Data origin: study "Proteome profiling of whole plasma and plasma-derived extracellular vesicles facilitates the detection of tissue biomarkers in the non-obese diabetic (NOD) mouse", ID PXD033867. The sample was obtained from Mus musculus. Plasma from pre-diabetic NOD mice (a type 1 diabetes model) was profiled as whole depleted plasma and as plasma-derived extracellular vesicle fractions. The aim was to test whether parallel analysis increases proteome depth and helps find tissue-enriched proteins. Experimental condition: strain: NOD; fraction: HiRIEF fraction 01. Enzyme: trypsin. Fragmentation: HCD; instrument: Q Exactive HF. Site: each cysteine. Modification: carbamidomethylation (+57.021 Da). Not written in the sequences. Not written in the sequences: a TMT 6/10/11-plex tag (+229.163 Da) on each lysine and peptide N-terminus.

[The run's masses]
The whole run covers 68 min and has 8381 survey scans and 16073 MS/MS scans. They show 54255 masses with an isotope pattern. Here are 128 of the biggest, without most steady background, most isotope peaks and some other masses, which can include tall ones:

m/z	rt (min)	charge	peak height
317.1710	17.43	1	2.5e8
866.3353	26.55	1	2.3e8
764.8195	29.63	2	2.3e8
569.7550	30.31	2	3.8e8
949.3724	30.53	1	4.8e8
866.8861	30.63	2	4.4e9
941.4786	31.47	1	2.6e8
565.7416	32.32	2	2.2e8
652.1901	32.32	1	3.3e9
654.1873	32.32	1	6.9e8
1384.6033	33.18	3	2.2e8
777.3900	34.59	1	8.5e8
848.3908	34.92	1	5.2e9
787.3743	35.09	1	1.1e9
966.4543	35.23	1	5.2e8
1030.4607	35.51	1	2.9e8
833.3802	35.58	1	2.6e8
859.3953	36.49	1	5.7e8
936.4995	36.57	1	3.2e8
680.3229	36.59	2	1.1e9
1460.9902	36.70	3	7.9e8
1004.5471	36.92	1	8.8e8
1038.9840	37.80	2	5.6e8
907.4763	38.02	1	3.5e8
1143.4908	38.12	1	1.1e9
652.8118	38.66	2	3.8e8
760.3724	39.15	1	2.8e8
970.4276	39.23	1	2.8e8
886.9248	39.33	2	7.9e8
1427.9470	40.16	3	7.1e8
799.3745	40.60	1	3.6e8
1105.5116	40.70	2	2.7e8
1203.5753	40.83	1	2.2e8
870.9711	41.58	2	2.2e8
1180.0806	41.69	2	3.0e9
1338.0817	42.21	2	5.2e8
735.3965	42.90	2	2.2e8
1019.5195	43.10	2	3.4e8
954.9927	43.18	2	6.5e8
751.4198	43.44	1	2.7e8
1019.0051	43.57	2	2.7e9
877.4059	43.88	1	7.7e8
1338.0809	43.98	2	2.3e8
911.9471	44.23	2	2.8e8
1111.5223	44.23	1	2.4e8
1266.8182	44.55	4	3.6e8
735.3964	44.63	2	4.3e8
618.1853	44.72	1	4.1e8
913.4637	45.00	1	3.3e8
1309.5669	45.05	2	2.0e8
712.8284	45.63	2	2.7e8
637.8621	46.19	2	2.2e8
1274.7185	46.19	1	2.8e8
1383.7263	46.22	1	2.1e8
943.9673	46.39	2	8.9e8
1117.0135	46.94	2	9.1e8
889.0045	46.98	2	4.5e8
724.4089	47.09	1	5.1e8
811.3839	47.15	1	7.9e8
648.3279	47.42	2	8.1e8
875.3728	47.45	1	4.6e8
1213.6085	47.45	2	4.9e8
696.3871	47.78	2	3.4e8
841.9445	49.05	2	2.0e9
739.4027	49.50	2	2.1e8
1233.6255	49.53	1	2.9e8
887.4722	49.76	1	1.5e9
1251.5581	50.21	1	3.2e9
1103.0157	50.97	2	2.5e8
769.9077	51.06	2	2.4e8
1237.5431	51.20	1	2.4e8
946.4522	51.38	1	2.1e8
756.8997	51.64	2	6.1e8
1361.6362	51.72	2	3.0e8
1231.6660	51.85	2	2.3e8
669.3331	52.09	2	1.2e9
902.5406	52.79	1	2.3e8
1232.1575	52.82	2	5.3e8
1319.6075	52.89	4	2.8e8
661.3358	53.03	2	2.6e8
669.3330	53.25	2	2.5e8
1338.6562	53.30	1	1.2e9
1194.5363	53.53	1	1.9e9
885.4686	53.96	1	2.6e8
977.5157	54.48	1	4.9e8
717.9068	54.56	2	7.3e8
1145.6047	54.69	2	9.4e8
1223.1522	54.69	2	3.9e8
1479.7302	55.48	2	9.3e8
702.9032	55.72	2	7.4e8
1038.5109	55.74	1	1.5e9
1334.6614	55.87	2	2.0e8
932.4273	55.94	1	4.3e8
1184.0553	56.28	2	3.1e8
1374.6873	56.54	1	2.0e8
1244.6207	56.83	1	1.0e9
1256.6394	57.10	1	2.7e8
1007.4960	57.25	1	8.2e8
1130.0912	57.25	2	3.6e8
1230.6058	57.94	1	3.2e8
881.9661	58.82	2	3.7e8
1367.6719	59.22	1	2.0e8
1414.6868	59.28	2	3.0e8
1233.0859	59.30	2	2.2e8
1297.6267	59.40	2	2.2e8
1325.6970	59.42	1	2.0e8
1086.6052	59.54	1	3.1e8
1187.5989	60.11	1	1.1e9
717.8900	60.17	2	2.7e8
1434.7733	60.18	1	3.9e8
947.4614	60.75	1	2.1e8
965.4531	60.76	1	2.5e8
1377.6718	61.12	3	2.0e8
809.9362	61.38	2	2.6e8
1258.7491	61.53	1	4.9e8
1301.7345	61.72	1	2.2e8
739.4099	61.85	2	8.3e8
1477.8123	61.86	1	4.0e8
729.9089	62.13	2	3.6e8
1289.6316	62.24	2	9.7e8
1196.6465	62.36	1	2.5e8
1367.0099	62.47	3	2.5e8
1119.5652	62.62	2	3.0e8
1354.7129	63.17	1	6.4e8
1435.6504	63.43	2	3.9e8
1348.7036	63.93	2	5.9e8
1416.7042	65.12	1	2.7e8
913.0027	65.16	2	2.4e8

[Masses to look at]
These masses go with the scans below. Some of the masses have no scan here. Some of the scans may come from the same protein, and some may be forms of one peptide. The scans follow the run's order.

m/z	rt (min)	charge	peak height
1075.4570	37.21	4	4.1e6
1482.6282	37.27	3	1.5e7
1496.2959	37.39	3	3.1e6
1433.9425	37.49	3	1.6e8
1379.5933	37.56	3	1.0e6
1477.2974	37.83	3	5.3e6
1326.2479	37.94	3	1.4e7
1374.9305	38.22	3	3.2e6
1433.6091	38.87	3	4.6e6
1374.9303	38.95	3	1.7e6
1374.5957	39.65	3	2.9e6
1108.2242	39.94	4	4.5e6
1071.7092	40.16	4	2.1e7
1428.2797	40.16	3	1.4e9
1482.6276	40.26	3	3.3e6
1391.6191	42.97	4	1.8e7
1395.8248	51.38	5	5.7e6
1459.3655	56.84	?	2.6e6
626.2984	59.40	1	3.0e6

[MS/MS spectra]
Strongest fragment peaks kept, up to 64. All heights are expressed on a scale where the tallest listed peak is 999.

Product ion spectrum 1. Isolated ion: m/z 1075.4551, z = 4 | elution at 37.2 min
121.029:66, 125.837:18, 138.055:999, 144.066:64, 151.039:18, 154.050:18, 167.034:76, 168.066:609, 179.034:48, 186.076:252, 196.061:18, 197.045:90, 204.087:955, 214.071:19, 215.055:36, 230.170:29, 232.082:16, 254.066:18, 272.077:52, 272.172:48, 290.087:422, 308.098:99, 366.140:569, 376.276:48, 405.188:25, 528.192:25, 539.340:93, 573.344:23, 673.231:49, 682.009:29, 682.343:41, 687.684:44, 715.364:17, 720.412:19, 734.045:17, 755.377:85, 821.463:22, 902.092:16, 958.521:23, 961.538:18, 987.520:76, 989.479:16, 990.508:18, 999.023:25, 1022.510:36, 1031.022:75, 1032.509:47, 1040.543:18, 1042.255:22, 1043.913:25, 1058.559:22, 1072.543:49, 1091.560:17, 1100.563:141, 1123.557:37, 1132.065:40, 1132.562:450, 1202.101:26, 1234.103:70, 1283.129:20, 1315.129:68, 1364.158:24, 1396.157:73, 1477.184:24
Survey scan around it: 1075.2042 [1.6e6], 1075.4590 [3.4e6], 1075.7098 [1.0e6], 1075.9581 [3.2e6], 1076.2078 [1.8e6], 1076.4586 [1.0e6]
Identified fragments:
y1: 376.276
y2: 539.340
y6: 989.479
y11⁴⁺: 405.188
b3: 573.344
b4: 720.412
b5: 821.463
b6: 958.521
oxonium HexNAc fragment: 138.055
oxonium HexNAc fragment: 144.066
oxonium HexNAc-2H2O: 168.066
oxonium HexNAc-H2O: 186.076
oxonium HexNAc: 204.087
oxonium NeuGc-H2O: 290.087
oxonium NeuGc: 308.098
oxonium HexHexNAc: 366.140
oxonium Hex2HexNAc: 528.192
Y0³⁺: 687.684
Y1³⁺: 755.377
Y0²⁺: 1031.022
Y1²⁺: 1132.562
Y2²⁺: 1234.103
Y3²⁺: 1315.129
Y4²⁺: 1396.157
Y5²⁺: 1477.184
whole tag: 230.170
Assignment: LTEFTHN[+2236.7623]STM[+15.9949]DYK as its M+1 isotope 0.90

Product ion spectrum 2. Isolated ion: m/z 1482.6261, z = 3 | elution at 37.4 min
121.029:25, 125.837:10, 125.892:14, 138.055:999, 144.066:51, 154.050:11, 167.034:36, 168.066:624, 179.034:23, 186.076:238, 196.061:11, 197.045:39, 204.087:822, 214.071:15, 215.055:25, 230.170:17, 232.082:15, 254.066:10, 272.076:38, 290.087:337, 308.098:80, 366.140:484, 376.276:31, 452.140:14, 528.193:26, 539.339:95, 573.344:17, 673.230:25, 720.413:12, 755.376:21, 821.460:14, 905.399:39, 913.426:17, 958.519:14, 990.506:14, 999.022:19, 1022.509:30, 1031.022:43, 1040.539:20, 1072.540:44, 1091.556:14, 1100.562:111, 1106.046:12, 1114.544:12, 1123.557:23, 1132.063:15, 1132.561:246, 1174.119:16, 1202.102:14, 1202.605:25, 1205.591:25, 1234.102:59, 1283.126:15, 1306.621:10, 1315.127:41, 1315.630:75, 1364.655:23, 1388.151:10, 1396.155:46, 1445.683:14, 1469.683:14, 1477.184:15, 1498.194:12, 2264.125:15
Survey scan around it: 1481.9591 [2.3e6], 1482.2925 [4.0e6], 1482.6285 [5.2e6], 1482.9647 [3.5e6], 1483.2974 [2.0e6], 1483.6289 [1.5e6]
Identified fragments:
y1: 376.276
y2: 539.339
b3: 573.344
b4: 720.413
b5: 821.460
b6: 958.519
oxonium HexNAc fragment: 138.055
oxonium HexNAc fragment: 144.066
oxonium HexNAc-2H2O: 168.066
oxonium HexNAc-H2O: 186.076
oxonium HexNAc: 204.087
oxonium NeuGc-H2O: 290.087
oxonium NeuGc: 308.098
oxonium HexHexNAc: 366.140
oxonium Hex2HexNAc: 528.193
Y1³⁺: 755.376
Y0²⁺: 1031.022
Y1²⁺: 1132.561
Y1+Fuc²⁺: 1205.591
Y2²⁺: 1234.102
Y3²⁺: 1315.127
Y4²⁺: 1396.155
Y5²⁺: 1477.184
Y1: 2264.125
whole tag: 230.170
Y3²⁺ isotope: 1315.630
Assignment: LTEFTHN[+2382.8202]STM[+15.9949]DYK as its M+2 isotope 0.90

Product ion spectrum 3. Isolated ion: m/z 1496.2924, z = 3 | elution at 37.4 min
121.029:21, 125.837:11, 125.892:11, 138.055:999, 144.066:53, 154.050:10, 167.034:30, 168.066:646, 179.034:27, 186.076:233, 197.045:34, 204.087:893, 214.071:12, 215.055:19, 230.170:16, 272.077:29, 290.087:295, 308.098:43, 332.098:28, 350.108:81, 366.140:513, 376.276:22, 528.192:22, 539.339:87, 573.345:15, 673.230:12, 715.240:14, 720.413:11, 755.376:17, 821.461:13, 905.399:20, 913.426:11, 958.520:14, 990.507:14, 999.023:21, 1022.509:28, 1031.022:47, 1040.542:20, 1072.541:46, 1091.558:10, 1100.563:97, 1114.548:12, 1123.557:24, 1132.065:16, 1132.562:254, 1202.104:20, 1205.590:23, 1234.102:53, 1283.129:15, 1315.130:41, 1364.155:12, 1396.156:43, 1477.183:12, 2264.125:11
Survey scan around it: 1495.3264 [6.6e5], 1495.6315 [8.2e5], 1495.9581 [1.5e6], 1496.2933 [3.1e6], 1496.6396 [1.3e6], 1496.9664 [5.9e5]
Identified fragments:
y1: 376.276
y2: 539.339
b3: 573.345
b4: 720.413
b5: 821.461
b6: 958.520
oxonium HexNAc fragment: 138.055
oxonium HexNAc fragment: 144.066
oxonium HexNAc-2H2O: 168.066
oxonium HexNAc-H2O: 186.076
oxonium HexNAc: 204.087
oxonium NeuGc-H2O: 290.087
oxonium NeuGc: 308.098
oxonium HexHexNAc: 366.140
oxonium Hex2HexNAc: 528.192
Y1³⁺: 755.376
Y0²⁺: 1031.022
Y1²⁺: 1132.562
Y1+Fuc²⁺: 1205.590
Y2²⁺: 1234.102
Y3²⁺: 1315.130
Y4²⁺: 1396.156
Y5²⁺: 1477.183
Y1: 2264.125
whole tag: 230.170
Assignment: LTEFTHN[+2423.8467]STM[+15.9949]DYK as its M+2 isotope 0.90

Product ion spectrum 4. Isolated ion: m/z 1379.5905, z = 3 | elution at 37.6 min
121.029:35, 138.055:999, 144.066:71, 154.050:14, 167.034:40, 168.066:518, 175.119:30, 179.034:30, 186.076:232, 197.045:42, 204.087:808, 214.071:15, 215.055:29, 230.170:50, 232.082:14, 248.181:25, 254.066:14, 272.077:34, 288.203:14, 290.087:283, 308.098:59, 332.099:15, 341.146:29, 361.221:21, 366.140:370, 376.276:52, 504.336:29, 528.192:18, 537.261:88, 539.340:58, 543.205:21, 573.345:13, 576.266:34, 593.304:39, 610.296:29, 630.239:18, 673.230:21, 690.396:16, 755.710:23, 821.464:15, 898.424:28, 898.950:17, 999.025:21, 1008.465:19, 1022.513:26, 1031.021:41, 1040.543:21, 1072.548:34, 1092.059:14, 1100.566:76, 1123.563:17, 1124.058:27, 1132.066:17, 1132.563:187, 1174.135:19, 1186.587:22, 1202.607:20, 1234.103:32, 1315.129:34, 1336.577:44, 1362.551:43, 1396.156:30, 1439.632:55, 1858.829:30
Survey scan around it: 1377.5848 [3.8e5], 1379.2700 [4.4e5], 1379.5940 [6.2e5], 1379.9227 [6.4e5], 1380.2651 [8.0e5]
Identified fragments:
y1: 376.276
y2: 539.340
b3: 573.345
b5: 821.464
oxonium HexNAc fragment: 138.055
oxonium HexNAc fragment: 144.066
oxonium HexNAc-2H2O: 168.066
oxonium HexNAc-H2O: 186.076
oxonium HexNAc: 204.087
oxonium NeuGc-H2O: 290.087
oxonium NeuGc: 308.098
oxonium HexHexNAc: 366.140
oxonium Hex2HexNAc: 528.192
Y0²⁺: 1031.021
Y1²⁺: 1132.563
Y2²⁺: 1234.103
Y3²⁺: 1315.129
Y4²⁺: 1396.156
whole tag: 230.170
Assignment: LTEFTHN[+2074.7094]STM[+15.9949]DYK as its M+1 isotope 0.90

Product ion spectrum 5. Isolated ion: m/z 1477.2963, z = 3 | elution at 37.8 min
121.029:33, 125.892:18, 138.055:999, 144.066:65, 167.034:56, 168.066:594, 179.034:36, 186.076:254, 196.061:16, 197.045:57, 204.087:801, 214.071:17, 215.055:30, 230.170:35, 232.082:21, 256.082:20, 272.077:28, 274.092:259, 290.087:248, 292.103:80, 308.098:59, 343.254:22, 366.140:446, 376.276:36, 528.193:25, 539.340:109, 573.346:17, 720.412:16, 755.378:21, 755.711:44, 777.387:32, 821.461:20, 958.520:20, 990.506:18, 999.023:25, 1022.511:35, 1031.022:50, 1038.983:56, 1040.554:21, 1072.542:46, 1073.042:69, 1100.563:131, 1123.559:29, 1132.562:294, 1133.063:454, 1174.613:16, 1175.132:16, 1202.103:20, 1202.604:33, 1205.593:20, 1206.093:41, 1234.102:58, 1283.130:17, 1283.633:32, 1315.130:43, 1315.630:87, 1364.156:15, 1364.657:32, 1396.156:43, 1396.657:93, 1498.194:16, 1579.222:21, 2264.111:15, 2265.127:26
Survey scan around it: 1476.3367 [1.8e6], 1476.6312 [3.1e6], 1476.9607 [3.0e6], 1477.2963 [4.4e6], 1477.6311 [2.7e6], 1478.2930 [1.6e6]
Identified fragments:
y1: 376.276
y2: 539.340
b1: 343.254
b3: 573.346
b4: 720.412
b5: 821.461
b6: 958.520
oxonium HexNAc fragment: 138.055
oxonium HexNAc fragment: 144.066
oxonium HexNAc-2H2O: 168.066
oxonium HexNAc-H2O: 186.076
oxonium HexNAc: 204.087
oxonium NeuAc-H2O: 274.092
oxonium NeuGc-H2O: 290.087
oxonium NeuAc: 292.103
oxonium NeuGc: 308.098
oxonium HexHexNAc: 366.140
oxonium Hex2HexNAc: 528.193
Y1³⁺: 755.378
Y0²⁺: 1031.022
Y1²⁺: 1132.562
Y1+Fuc²⁺: 1205.593
Y2²⁺: 1234.102
Y3²⁺: 1315.130
Y4²⁺: 1396.156
Y1: 2264.111
whole tag: 230.170
Y1³⁺ isotope: 755.711
Y1²⁺ isotope: 1133.063
Y1+Fuc²⁺ isotope: 1206.093
Y3²⁺ isotope: 1315.630
Y4²⁺ isotope: 1396.657
Y1 isotope: 2265.127
Assignment: LTEFTHN[+2366.8253]STM[+15.9949]DYK as its M+2 isotope 0.90

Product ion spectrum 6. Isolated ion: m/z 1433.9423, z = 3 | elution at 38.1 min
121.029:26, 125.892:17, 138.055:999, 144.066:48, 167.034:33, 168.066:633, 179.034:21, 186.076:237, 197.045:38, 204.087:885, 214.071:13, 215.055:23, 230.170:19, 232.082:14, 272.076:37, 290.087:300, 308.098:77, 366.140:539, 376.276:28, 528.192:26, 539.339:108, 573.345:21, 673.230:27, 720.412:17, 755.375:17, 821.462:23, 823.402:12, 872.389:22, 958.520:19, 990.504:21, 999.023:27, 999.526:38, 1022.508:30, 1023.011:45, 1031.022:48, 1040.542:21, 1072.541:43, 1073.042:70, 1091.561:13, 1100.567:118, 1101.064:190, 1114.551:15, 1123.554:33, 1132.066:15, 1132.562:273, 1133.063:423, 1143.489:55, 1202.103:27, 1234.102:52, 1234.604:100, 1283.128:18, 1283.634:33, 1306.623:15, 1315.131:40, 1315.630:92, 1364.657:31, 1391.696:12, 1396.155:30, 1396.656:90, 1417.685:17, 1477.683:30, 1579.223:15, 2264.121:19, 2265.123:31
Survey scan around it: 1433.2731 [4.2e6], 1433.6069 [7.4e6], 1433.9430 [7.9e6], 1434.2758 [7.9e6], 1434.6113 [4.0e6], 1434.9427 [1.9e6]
Identified fragments:
y1: 376.276
y2: 539.339
b3: 573.345
b4: 720.412
b5: 821.462
b6: 958.520
oxonium HexNAc fragment: 138.055
oxonium HexNAc fragment: 144.066
oxonium HexNAc-2H2O: 168.066
oxonium HexNAc-H2O: 186.076
oxonium HexNAc: 204.087
oxonium NeuGc-H2O: 290.087
oxonium NeuGc: 308.098
oxonium HexHexNAc: 366.140
oxonium Hex2HexNAc: 528.192
Y1³⁺: 755.375
Y0²⁺: 1031.022
Y1²⁺: 1132.562
Y2²⁺: 1234.102
Y3²⁺: 1315.131
Y4²⁺: 1396.155
Y1: 2264.121
whole tag: 230.170
Y1²⁺ isotope: 1133.063
Y2²⁺ isotope: 1234.604
Y3²⁺ isotope: 1315.630
Y4²⁺ isotope: 1396.656
Y1 isotope: 2265.123
Assignment: LTEFTHN[+2236.7623]STM[+15.9949]DYK as its M+2 isotope 0.90

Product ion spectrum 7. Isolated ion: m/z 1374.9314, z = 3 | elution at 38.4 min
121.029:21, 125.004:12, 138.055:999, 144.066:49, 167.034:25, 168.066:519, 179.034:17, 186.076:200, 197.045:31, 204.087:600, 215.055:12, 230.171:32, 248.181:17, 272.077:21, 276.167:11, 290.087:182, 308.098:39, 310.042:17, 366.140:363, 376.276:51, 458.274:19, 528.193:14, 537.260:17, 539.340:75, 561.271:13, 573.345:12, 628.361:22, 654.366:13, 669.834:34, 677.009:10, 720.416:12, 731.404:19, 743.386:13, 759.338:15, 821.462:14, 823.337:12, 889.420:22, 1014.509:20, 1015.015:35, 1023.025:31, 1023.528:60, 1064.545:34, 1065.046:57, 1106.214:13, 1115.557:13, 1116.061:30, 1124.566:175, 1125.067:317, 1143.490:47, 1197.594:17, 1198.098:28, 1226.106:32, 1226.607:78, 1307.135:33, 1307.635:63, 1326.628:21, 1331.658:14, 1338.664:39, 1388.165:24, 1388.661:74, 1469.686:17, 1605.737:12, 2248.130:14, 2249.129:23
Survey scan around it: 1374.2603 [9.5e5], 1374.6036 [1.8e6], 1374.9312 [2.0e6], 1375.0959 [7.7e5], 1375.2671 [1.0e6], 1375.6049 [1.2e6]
Identified fragments:
y1: 376.276
y2: 539.340
y3: 654.366
b3: 573.345
b4: 720.416
b5: 821.462
y9-H2O: 1307.635
oxonium HexNAc fragment: 138.055
oxonium HexNAc fragment: 144.066
oxonium HexNAc-2H2O: 168.066
oxonium HexNAc-H2O: 186.076
oxonium HexNAc: 204.087
oxonium NeuGc-H2O: 290.087
oxonium NeuGc: 308.098
oxonium HexHexNAc: 366.140
oxonium Hex2HexNAc: 528.193
Y0²⁺: 1023.025
Y1²⁺: 1124.566
Y1+Fuc²⁺: 1197.594
Y2²⁺: 1226.106
Y3²⁺: 1307.135
Y4²⁺: 1388.165
Y1: 2248.130
whole tag: 230.171
Y0²⁺ isotope: 1023.528
Y1²⁺ isotope: 1125.067
Y1+Fuc²⁺ isotope: 1198.098
Y2²⁺ isotope: 1226.607
Y4²⁺ isotope: 1388.661
Y1 isotope: 2249.129
Assignment: LTEFTHN[+2075.7299]STMDYK as its M+2 isotope 0.90

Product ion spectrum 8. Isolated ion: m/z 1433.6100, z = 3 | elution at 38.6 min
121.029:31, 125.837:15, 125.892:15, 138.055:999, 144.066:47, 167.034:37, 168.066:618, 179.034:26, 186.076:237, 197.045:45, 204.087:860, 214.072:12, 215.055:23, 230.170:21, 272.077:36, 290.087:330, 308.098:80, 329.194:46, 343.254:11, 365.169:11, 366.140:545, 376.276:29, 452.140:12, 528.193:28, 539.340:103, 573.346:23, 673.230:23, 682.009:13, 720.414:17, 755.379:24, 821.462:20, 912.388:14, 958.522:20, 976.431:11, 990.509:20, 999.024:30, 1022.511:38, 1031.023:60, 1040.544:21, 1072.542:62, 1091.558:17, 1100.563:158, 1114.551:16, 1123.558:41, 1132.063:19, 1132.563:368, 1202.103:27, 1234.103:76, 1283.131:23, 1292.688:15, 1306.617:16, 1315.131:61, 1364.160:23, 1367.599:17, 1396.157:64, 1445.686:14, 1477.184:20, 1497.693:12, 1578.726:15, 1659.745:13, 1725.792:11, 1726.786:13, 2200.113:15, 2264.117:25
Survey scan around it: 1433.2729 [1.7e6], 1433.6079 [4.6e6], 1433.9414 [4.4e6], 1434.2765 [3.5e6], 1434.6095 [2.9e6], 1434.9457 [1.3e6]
Identified fragments:
y1: 376.276
y2: 539.340
b1: 343.254
b3: 573.346
b4: 720.414
b5: 821.462
b6: 958.522
oxonium HexNAc fragment: 138.055
oxonium HexNAc fragment: 144.066
oxonium HexNAc-2H2O: 168.066
oxonium HexNAc-H2O: 186.076
oxonium HexNAc: 204.087
oxonium NeuGc-H2O: 290.087
oxonium NeuGc: 308.098
oxonium HexHexNAc: 366.140
oxonium Hex2HexNAc: 528.193
Y1³⁺: 755.379
Y0²⁺: 1031.023
Y1²⁺: 1132.563
Y2²⁺: 1234.103
Y3²⁺: 1315.131
Y4²⁺: 1396.157
Y5²⁺: 1477.184
Y1: 2264.117
whole tag: 230.170
Assignment: LTEFTHN[+2236.7623]STM[+15.9949]DYK as its M+1 isotope 0.90

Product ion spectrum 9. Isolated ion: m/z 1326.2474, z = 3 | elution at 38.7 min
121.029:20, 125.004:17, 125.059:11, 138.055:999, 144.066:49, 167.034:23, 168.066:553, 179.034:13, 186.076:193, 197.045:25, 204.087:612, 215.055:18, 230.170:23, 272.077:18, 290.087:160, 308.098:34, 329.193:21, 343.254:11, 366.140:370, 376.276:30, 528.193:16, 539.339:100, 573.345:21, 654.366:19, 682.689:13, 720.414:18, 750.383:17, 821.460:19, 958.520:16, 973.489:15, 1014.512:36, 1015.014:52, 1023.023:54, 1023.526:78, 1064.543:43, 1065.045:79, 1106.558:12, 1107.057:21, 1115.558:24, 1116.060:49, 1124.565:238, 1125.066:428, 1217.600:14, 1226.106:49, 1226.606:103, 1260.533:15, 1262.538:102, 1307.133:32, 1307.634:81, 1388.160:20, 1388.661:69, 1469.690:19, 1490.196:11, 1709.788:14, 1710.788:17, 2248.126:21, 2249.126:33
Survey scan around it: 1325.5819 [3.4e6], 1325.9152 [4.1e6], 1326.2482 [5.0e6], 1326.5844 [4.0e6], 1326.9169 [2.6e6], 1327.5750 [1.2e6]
Identified fragments:
y1: 376.276
y2: 539.339
y3: 654.366
y6: 973.489
b1: 343.254
b3: 573.345
b4: 720.414
b5: 821.460
b6: 958.520
y9-H2O: 1307.634
oxonium HexNAc fragment: 138.055
oxonium HexNAc fragment: 144.066
oxonium HexNAc-2H2O: 168.066
oxonium HexNAc-H2O: 186.076
oxonium HexNAc: 204.087
oxonium NeuGc-H2O: 290.087
oxonium NeuGc: 308.098
oxonium HexHexNAc: 366.140
oxonium Hex2HexNAc: 528.193
Y0²⁺: 1023.023
Y1²⁺: 1124.565
Y2²⁺: 1226.106
Y3²⁺: 1307.133
Y4²⁺: 1388.160
Y1: 2248.126
whole tag: 230.170
Y0²⁺ isotope: 1023.526
Y1²⁺ isotope: 1125.066
Y2²⁺ isotope: 1226.606
Y4²⁺ isotope: 1388.661
Y1 isotope: 2249.126
Assignment: LTEFTHN[+1929.6719]STMDYK as its M+2 isotope 0.90

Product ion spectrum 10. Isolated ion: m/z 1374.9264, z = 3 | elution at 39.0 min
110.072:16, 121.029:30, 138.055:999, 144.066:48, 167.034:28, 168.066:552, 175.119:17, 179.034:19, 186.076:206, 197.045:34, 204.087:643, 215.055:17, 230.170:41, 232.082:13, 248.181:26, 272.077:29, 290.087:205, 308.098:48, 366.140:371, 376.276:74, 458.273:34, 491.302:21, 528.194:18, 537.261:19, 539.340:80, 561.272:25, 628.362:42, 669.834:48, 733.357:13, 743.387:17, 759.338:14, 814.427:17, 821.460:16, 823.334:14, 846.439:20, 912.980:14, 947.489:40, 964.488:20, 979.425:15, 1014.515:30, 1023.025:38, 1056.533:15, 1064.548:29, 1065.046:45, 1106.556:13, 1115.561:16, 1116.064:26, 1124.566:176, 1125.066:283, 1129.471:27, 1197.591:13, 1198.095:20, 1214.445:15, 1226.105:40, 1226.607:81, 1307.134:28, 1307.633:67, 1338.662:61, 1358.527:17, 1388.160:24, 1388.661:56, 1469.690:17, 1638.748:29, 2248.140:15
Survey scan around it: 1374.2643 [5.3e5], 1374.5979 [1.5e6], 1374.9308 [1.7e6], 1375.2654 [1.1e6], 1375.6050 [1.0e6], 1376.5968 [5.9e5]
Identified fragments:
y1: 376.276
y2: 539.340
b5: 821.460
y9-H2O: 1307.633
oxonium HexNAc fragment: 138.055
oxonium HexNAc fragment: 144.066
oxonium HexNAc-2H2O: 168.066
oxonium HexNAc-H2O: 186.076
oxonium HexNAc: 204.087
oxonium NeuGc-H2O: 290.087
oxonium NeuGc: 308.098
oxonium HexHexNAc: 366.140
oxonium Hex2HexNAc: 528.194
Y0²⁺: 1023.025
Y1²⁺: 1124.566
Y1+Fuc²⁺: 1197.591
Y2²⁺: 1226.105
Y3²⁺: 1307.134
Y4²⁺: 1388.160
Y1: 2248.140
imm H: 110.072
whole tag: 230.170
Y1²⁺ isotope: 1125.066
Y1+Fuc²⁺ isotope: 1198.095
Y2²⁺ isotope: 1226.607
Y4²⁺ isotope: 1388.661
Assignment: LTEFTHN[+2075.7299]STMDYK as its M+2 isotope 0.90

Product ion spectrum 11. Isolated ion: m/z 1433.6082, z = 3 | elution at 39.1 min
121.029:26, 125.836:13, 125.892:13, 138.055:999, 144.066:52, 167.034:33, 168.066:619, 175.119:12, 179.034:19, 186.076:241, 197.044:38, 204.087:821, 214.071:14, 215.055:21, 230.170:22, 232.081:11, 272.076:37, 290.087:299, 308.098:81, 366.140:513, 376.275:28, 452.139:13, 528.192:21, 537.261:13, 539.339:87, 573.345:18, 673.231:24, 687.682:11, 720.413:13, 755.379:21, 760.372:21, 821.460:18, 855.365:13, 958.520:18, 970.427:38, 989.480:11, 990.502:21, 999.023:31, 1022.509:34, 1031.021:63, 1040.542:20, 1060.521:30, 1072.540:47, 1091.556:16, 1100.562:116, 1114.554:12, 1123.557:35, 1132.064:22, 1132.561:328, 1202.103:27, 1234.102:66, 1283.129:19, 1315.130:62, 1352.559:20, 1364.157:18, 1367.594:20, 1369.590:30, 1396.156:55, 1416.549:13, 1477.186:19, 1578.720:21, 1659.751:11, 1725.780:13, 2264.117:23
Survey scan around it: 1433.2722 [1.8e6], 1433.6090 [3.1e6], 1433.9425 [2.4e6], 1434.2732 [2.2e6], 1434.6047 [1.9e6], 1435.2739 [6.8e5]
Identified fragments:
y1: 376.275
y2: 539.339
y6: 989.480
b3: 573.345
b4: 720.413
b5: 821.460
b6: 958.520
oxonium HexNAc fragment: 138.055
oxonium HexNAc fragment: 144.066
oxonium HexNAc-2H2O: 168.066
oxonium HexNAc-H2O: 186.076
oxonium HexNAc: 204.087
oxonium NeuGc-H2O: 290.087
oxonium NeuGc: 308.098
oxonium HexHexNAc: 366.140
oxonium Hex2HexNAc: 528.192
Y0³⁺: 687.682
Y1³⁺: 755.379
Y0²⁺: 1031.021
Y1²⁺: 1132.561
Y2²⁺: 1234.102
Y3²⁺: 1315.130
Y4²⁺: 1396.156
Y5²⁺: 1477.186
Y1: 2264.117
whole tag: 230.170
Assignment: LTEFTHN[+2236.7623]STM[+15.9949]DYK as its M+1 isotope 0.90

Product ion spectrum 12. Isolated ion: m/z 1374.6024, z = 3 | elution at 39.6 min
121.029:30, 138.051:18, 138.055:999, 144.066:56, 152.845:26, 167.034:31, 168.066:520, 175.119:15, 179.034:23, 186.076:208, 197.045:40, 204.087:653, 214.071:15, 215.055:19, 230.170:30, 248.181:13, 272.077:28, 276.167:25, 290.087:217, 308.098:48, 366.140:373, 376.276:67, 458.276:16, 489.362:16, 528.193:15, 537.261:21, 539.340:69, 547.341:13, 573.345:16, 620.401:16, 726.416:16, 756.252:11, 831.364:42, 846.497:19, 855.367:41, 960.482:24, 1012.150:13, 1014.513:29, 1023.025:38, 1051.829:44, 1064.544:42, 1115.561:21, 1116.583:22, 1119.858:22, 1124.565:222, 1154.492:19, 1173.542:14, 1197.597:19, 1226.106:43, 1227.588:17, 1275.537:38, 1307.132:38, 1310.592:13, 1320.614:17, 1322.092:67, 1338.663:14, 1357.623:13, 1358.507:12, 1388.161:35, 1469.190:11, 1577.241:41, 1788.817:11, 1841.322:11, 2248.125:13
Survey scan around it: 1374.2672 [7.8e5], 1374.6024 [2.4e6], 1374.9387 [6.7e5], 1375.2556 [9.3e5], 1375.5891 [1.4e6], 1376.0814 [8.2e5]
Identified fragments:
y1: 376.276
y2: 539.340
b3: 573.345
oxonium HexNAc fragment: 138.055
oxonium HexNAc fragment: 144.066
oxonium HexNAc-2H2O: 168.066
oxonium HexNAc-H2O: 186.076
oxonium HexNAc: 204.087
oxonium NeuGc-H2O: 290.087
oxonium NeuGc: 308.098
oxonium HexHexNAc: 366.140
oxonium Hex2HexNAc: 528.193
Y0²⁺: 1023.025
Y1²⁺: 1124.565
Y1+Fuc²⁺: 1197.597
Y2²⁺: 1226.106
Y3²⁺: 1307.132
Y4²⁺: 1388.161
Y5²⁺: 1469.190
Y1: 2248.125
whole tag: 230.170
Assignment: LTEFTHN[+2075.7299]STMDYK as its M+1 isotope 0.90

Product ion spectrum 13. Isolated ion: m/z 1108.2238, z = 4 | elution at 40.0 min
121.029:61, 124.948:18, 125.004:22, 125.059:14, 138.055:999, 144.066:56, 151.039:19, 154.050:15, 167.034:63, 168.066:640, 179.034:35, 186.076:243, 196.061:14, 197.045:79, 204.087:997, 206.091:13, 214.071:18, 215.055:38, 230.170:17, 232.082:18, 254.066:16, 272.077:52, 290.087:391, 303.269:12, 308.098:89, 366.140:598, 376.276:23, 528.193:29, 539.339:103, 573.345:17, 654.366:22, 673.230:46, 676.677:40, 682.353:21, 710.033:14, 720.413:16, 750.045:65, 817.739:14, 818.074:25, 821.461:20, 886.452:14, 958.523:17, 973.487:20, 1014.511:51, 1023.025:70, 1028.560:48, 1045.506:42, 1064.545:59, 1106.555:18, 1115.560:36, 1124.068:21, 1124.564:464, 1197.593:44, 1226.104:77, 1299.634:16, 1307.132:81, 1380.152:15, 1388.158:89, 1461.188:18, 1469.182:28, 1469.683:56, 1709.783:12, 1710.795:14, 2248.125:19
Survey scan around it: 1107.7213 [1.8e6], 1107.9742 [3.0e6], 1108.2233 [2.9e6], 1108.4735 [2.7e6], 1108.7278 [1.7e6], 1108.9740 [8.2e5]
Identified fragments:
y1: 376.276
y2: 539.339
y3: 654.366
y5: 886.452
y6: 973.487
b3: 573.345
b4: 720.413
b5: 821.461
b6: 958.523
oxonium HexNAc fragment: 138.055
oxonium HexNAc fragment: 144.066
oxonium HexNAc-2H2O: 168.066
oxonium HexNAc-H2O: 186.076
oxonium HexNAc: 204.087
oxonium NeuGc-H2O: 290.087
oxonium NeuGc: 308.098
oxonium HexHexNAc: 366.140
oxonium Hex2HexNAc: 528.193
Y0³⁺: 682.353
Y1³⁺: 750.045
Y2³⁺: 817.739
Y0²⁺: 1023.025
Y1²⁺: 1124.564
Y1+Fuc²⁺: 1197.593
Y2²⁺: 1226.104
Y3²⁺: 1307.132
Y4²⁺: 1388.158
Y5²⁺: 1469.182
Y1: 2248.125
whole tag: 230.170
Y2³⁺ isotope: 818.074
Y5²⁺ isotope: 1469.683
Assignment: LTEFTHN[+2382.8202]STMDYK as its M+2 isotope 0.90

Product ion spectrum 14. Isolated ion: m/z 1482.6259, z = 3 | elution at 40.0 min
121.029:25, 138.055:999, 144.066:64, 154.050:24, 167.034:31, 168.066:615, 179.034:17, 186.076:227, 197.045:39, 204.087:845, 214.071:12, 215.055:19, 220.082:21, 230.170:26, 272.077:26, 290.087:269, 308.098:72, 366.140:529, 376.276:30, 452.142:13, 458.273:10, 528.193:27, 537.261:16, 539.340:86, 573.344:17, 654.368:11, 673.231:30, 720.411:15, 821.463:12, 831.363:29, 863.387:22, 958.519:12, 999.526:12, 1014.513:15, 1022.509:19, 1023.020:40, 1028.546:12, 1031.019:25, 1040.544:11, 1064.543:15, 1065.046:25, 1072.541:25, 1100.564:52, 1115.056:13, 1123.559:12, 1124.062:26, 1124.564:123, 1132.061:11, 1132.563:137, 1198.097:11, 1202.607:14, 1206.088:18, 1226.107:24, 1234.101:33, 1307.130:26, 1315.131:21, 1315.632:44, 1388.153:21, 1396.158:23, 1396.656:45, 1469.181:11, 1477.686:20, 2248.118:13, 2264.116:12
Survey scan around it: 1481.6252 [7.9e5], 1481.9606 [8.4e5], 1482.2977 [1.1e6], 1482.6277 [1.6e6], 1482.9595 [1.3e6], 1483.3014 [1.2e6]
Identified fragments:
y1: 376.276
y2: 539.340
y3: 654.368
b3: 573.344
b4: 720.411
b5: 821.463
b6: 958.519
oxonium HexNAc fragment: 138.055
oxonium HexNAc fragment: 144.066
oxonium HexNAc-2H2O: 168.066
oxonium HexNAc-H2O: 186.076
oxonium HexNAc: 204.087
oxonium NeuGc-H2O: 290.087
oxonium NeuGc: 308.098
oxonium HexHexNAc: 366.140
oxonium Hex2HexNAc: 528.193
Y0²⁺: 1023.020
Y1²⁺: 1124.564
Y2²⁺: 1226.107
Y3²⁺: 1307.130
Y4²⁺: 1388.153
Y5²⁺: 1469.181
Y1: 2248.118
whole tag: 230.170
Assignment: LTEFTHN[+2398.8151]STMDYK as its M+2 isotope 0.90

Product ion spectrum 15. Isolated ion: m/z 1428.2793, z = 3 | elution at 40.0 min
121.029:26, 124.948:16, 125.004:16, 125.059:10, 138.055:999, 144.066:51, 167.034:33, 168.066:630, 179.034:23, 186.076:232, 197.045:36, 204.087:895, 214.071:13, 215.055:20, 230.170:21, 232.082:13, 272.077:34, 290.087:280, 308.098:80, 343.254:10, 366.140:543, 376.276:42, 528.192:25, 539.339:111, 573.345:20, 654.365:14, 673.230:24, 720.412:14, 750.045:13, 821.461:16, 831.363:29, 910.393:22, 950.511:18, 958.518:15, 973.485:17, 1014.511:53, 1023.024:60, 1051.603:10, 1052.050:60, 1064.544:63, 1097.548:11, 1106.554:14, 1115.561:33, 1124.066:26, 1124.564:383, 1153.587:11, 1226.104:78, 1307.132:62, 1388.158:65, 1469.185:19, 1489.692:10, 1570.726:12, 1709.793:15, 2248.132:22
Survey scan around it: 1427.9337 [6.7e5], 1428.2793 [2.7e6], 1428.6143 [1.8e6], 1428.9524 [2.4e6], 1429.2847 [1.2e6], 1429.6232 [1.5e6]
Identified fragments:
y1: 376.276
y2: 539.339
y3: 654.365
y6: 973.485
b1: 343.254
b3: 573.345
b4: 720.412
b5: 821.461
b6: 958.518
b11-NH3: 1489.692
oxonium HexNAc fragment: 138.055
oxonium HexNAc fragment: 144.066
oxonium HexNAc-2H2O: 168.066
oxonium HexNAc-H2O: 186.076
oxonium HexNAc: 204.087
oxonium NeuGc-H2O: 290.087
oxonium NeuGc: 308.098
oxonium HexHexNAc: 366.140
oxonium Hex2HexNAc: 528.192
Y1³⁺: 750.045
Y0²⁺: 1023.024
Y1²⁺: 1124.564
Y2²⁺: 1226.104
Y3²⁺: 1307.132
Y4²⁺: 1388.158
Y5²⁺: 1469.185
Y1: 2248.132
whole tag: 230.170
Assignment: LTEFTHN[+2236.7623]STMDYK as its M+1 isotope 0.90

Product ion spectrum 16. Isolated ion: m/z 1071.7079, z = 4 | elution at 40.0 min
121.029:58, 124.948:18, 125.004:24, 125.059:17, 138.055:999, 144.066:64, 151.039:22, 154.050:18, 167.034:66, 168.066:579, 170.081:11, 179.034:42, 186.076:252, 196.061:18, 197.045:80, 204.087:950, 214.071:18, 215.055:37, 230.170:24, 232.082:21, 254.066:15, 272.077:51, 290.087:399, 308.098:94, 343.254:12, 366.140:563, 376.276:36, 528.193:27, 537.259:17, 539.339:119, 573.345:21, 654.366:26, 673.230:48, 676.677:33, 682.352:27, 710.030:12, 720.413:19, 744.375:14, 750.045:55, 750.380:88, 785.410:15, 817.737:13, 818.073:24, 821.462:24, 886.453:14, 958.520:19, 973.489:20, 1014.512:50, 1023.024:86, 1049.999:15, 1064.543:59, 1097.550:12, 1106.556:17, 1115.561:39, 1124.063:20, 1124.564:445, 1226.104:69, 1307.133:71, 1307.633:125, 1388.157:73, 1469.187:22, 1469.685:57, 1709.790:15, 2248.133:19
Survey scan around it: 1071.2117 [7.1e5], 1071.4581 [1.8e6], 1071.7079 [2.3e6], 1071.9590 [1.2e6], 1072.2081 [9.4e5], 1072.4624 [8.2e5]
Identified fragments:
y1: 376.276
y2: 539.339
y3: 654.366
y4: 785.410
y5: 886.453
y6: 973.489
b1: 343.254
b3: 573.345
b4: 720.413
b5: 821.462
b6: 958.520
y9-H2O: 1307.633
oxonium HexNAc fragment: 138.055
oxonium HexNAc fragment: 144.066
oxonium HexNAc-2H2O: 168.066
oxonium HexNAc-H2O: 186.076
oxonium HexNAc: 204.087
oxonium NeuGc-H2O: 290.087
oxonium NeuGc: 308.098
oxonium HexHexNAc: 366.140
oxonium Hex2HexNAc: 528.193
Y0³⁺: 682.352
Y1³⁺: 750.045
Y2³⁺: 817.737
Y0²⁺: 1023.024
Y1²⁺: 1124.564
Y2²⁺: 1226.104
Y3²⁺: 1307.133
Y4²⁺: 1388.157
Y5²⁺: 1469.187
Y1: 2248.133
whole tag: 230.170
Y1³⁺ isotope: 750.380
Y2³⁺ isotope: 818.073
Y5²⁺ isotope: 1469.685
Assignment: LTEFTHN[+2236.7623]STMDYK as its M+2 isotope 0.90

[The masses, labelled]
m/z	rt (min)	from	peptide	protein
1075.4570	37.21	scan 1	LTEFTHN[+2236.7623]STM[+15.9949]DYK as its M+1 isotope	Cfh
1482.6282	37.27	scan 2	LTEFTHN[+2382.8202]STM[+15.9949]DYK as its M+2 isotope	Cfh
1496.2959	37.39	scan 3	LTEFTHN[+2423.8467]STM[+15.9949]DYK as its M+2 isotope	Cfh
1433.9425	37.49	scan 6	LTEFTHN[+2236.7623]STM[+15.9949]DYK as its M+2 isotope	Cfh
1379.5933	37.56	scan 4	LTEFTHN[+2074.7094]STM[+15.9949]DYK as its M+1 isotope	Cfh
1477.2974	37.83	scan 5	LTEFTHN[+2366.8253]STM[+15.9949]DYK as its M+2 isotope	Cfh
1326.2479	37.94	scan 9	LTEFTHN[+1929.6719]STMDYK as its M+2 isotope	Cfh
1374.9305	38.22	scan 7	LTEFTHN[+2075.7299]STMDYK as its M+2 isotope	Cfh
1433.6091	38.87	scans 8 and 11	LTEFTHN[+2236.7623]STM[+15.9949]DYK as its M+1 isotope	Cfh
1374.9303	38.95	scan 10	LTEFTHN[+2075.7299]STMDYK as its M+2 isotope	Cfh
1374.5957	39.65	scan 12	LTEFTHN[+2075.7299]STMDYK as its M+1 isotope	Cfh
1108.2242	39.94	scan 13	LTEFTHN[+2382.8202]STMDYK as its M+2 isotope	Cfh
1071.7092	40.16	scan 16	LTEFTHN[+2236.7623]STMDYK as its M+2 isotope	Cfh
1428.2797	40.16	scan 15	LTEFTHN[+2236.7623]STMDYK as its M+1 isotope	Cfh
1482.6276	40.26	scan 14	LTEFTHN[+2398.8151]STMDYK as its M+2 isotope	Cfh
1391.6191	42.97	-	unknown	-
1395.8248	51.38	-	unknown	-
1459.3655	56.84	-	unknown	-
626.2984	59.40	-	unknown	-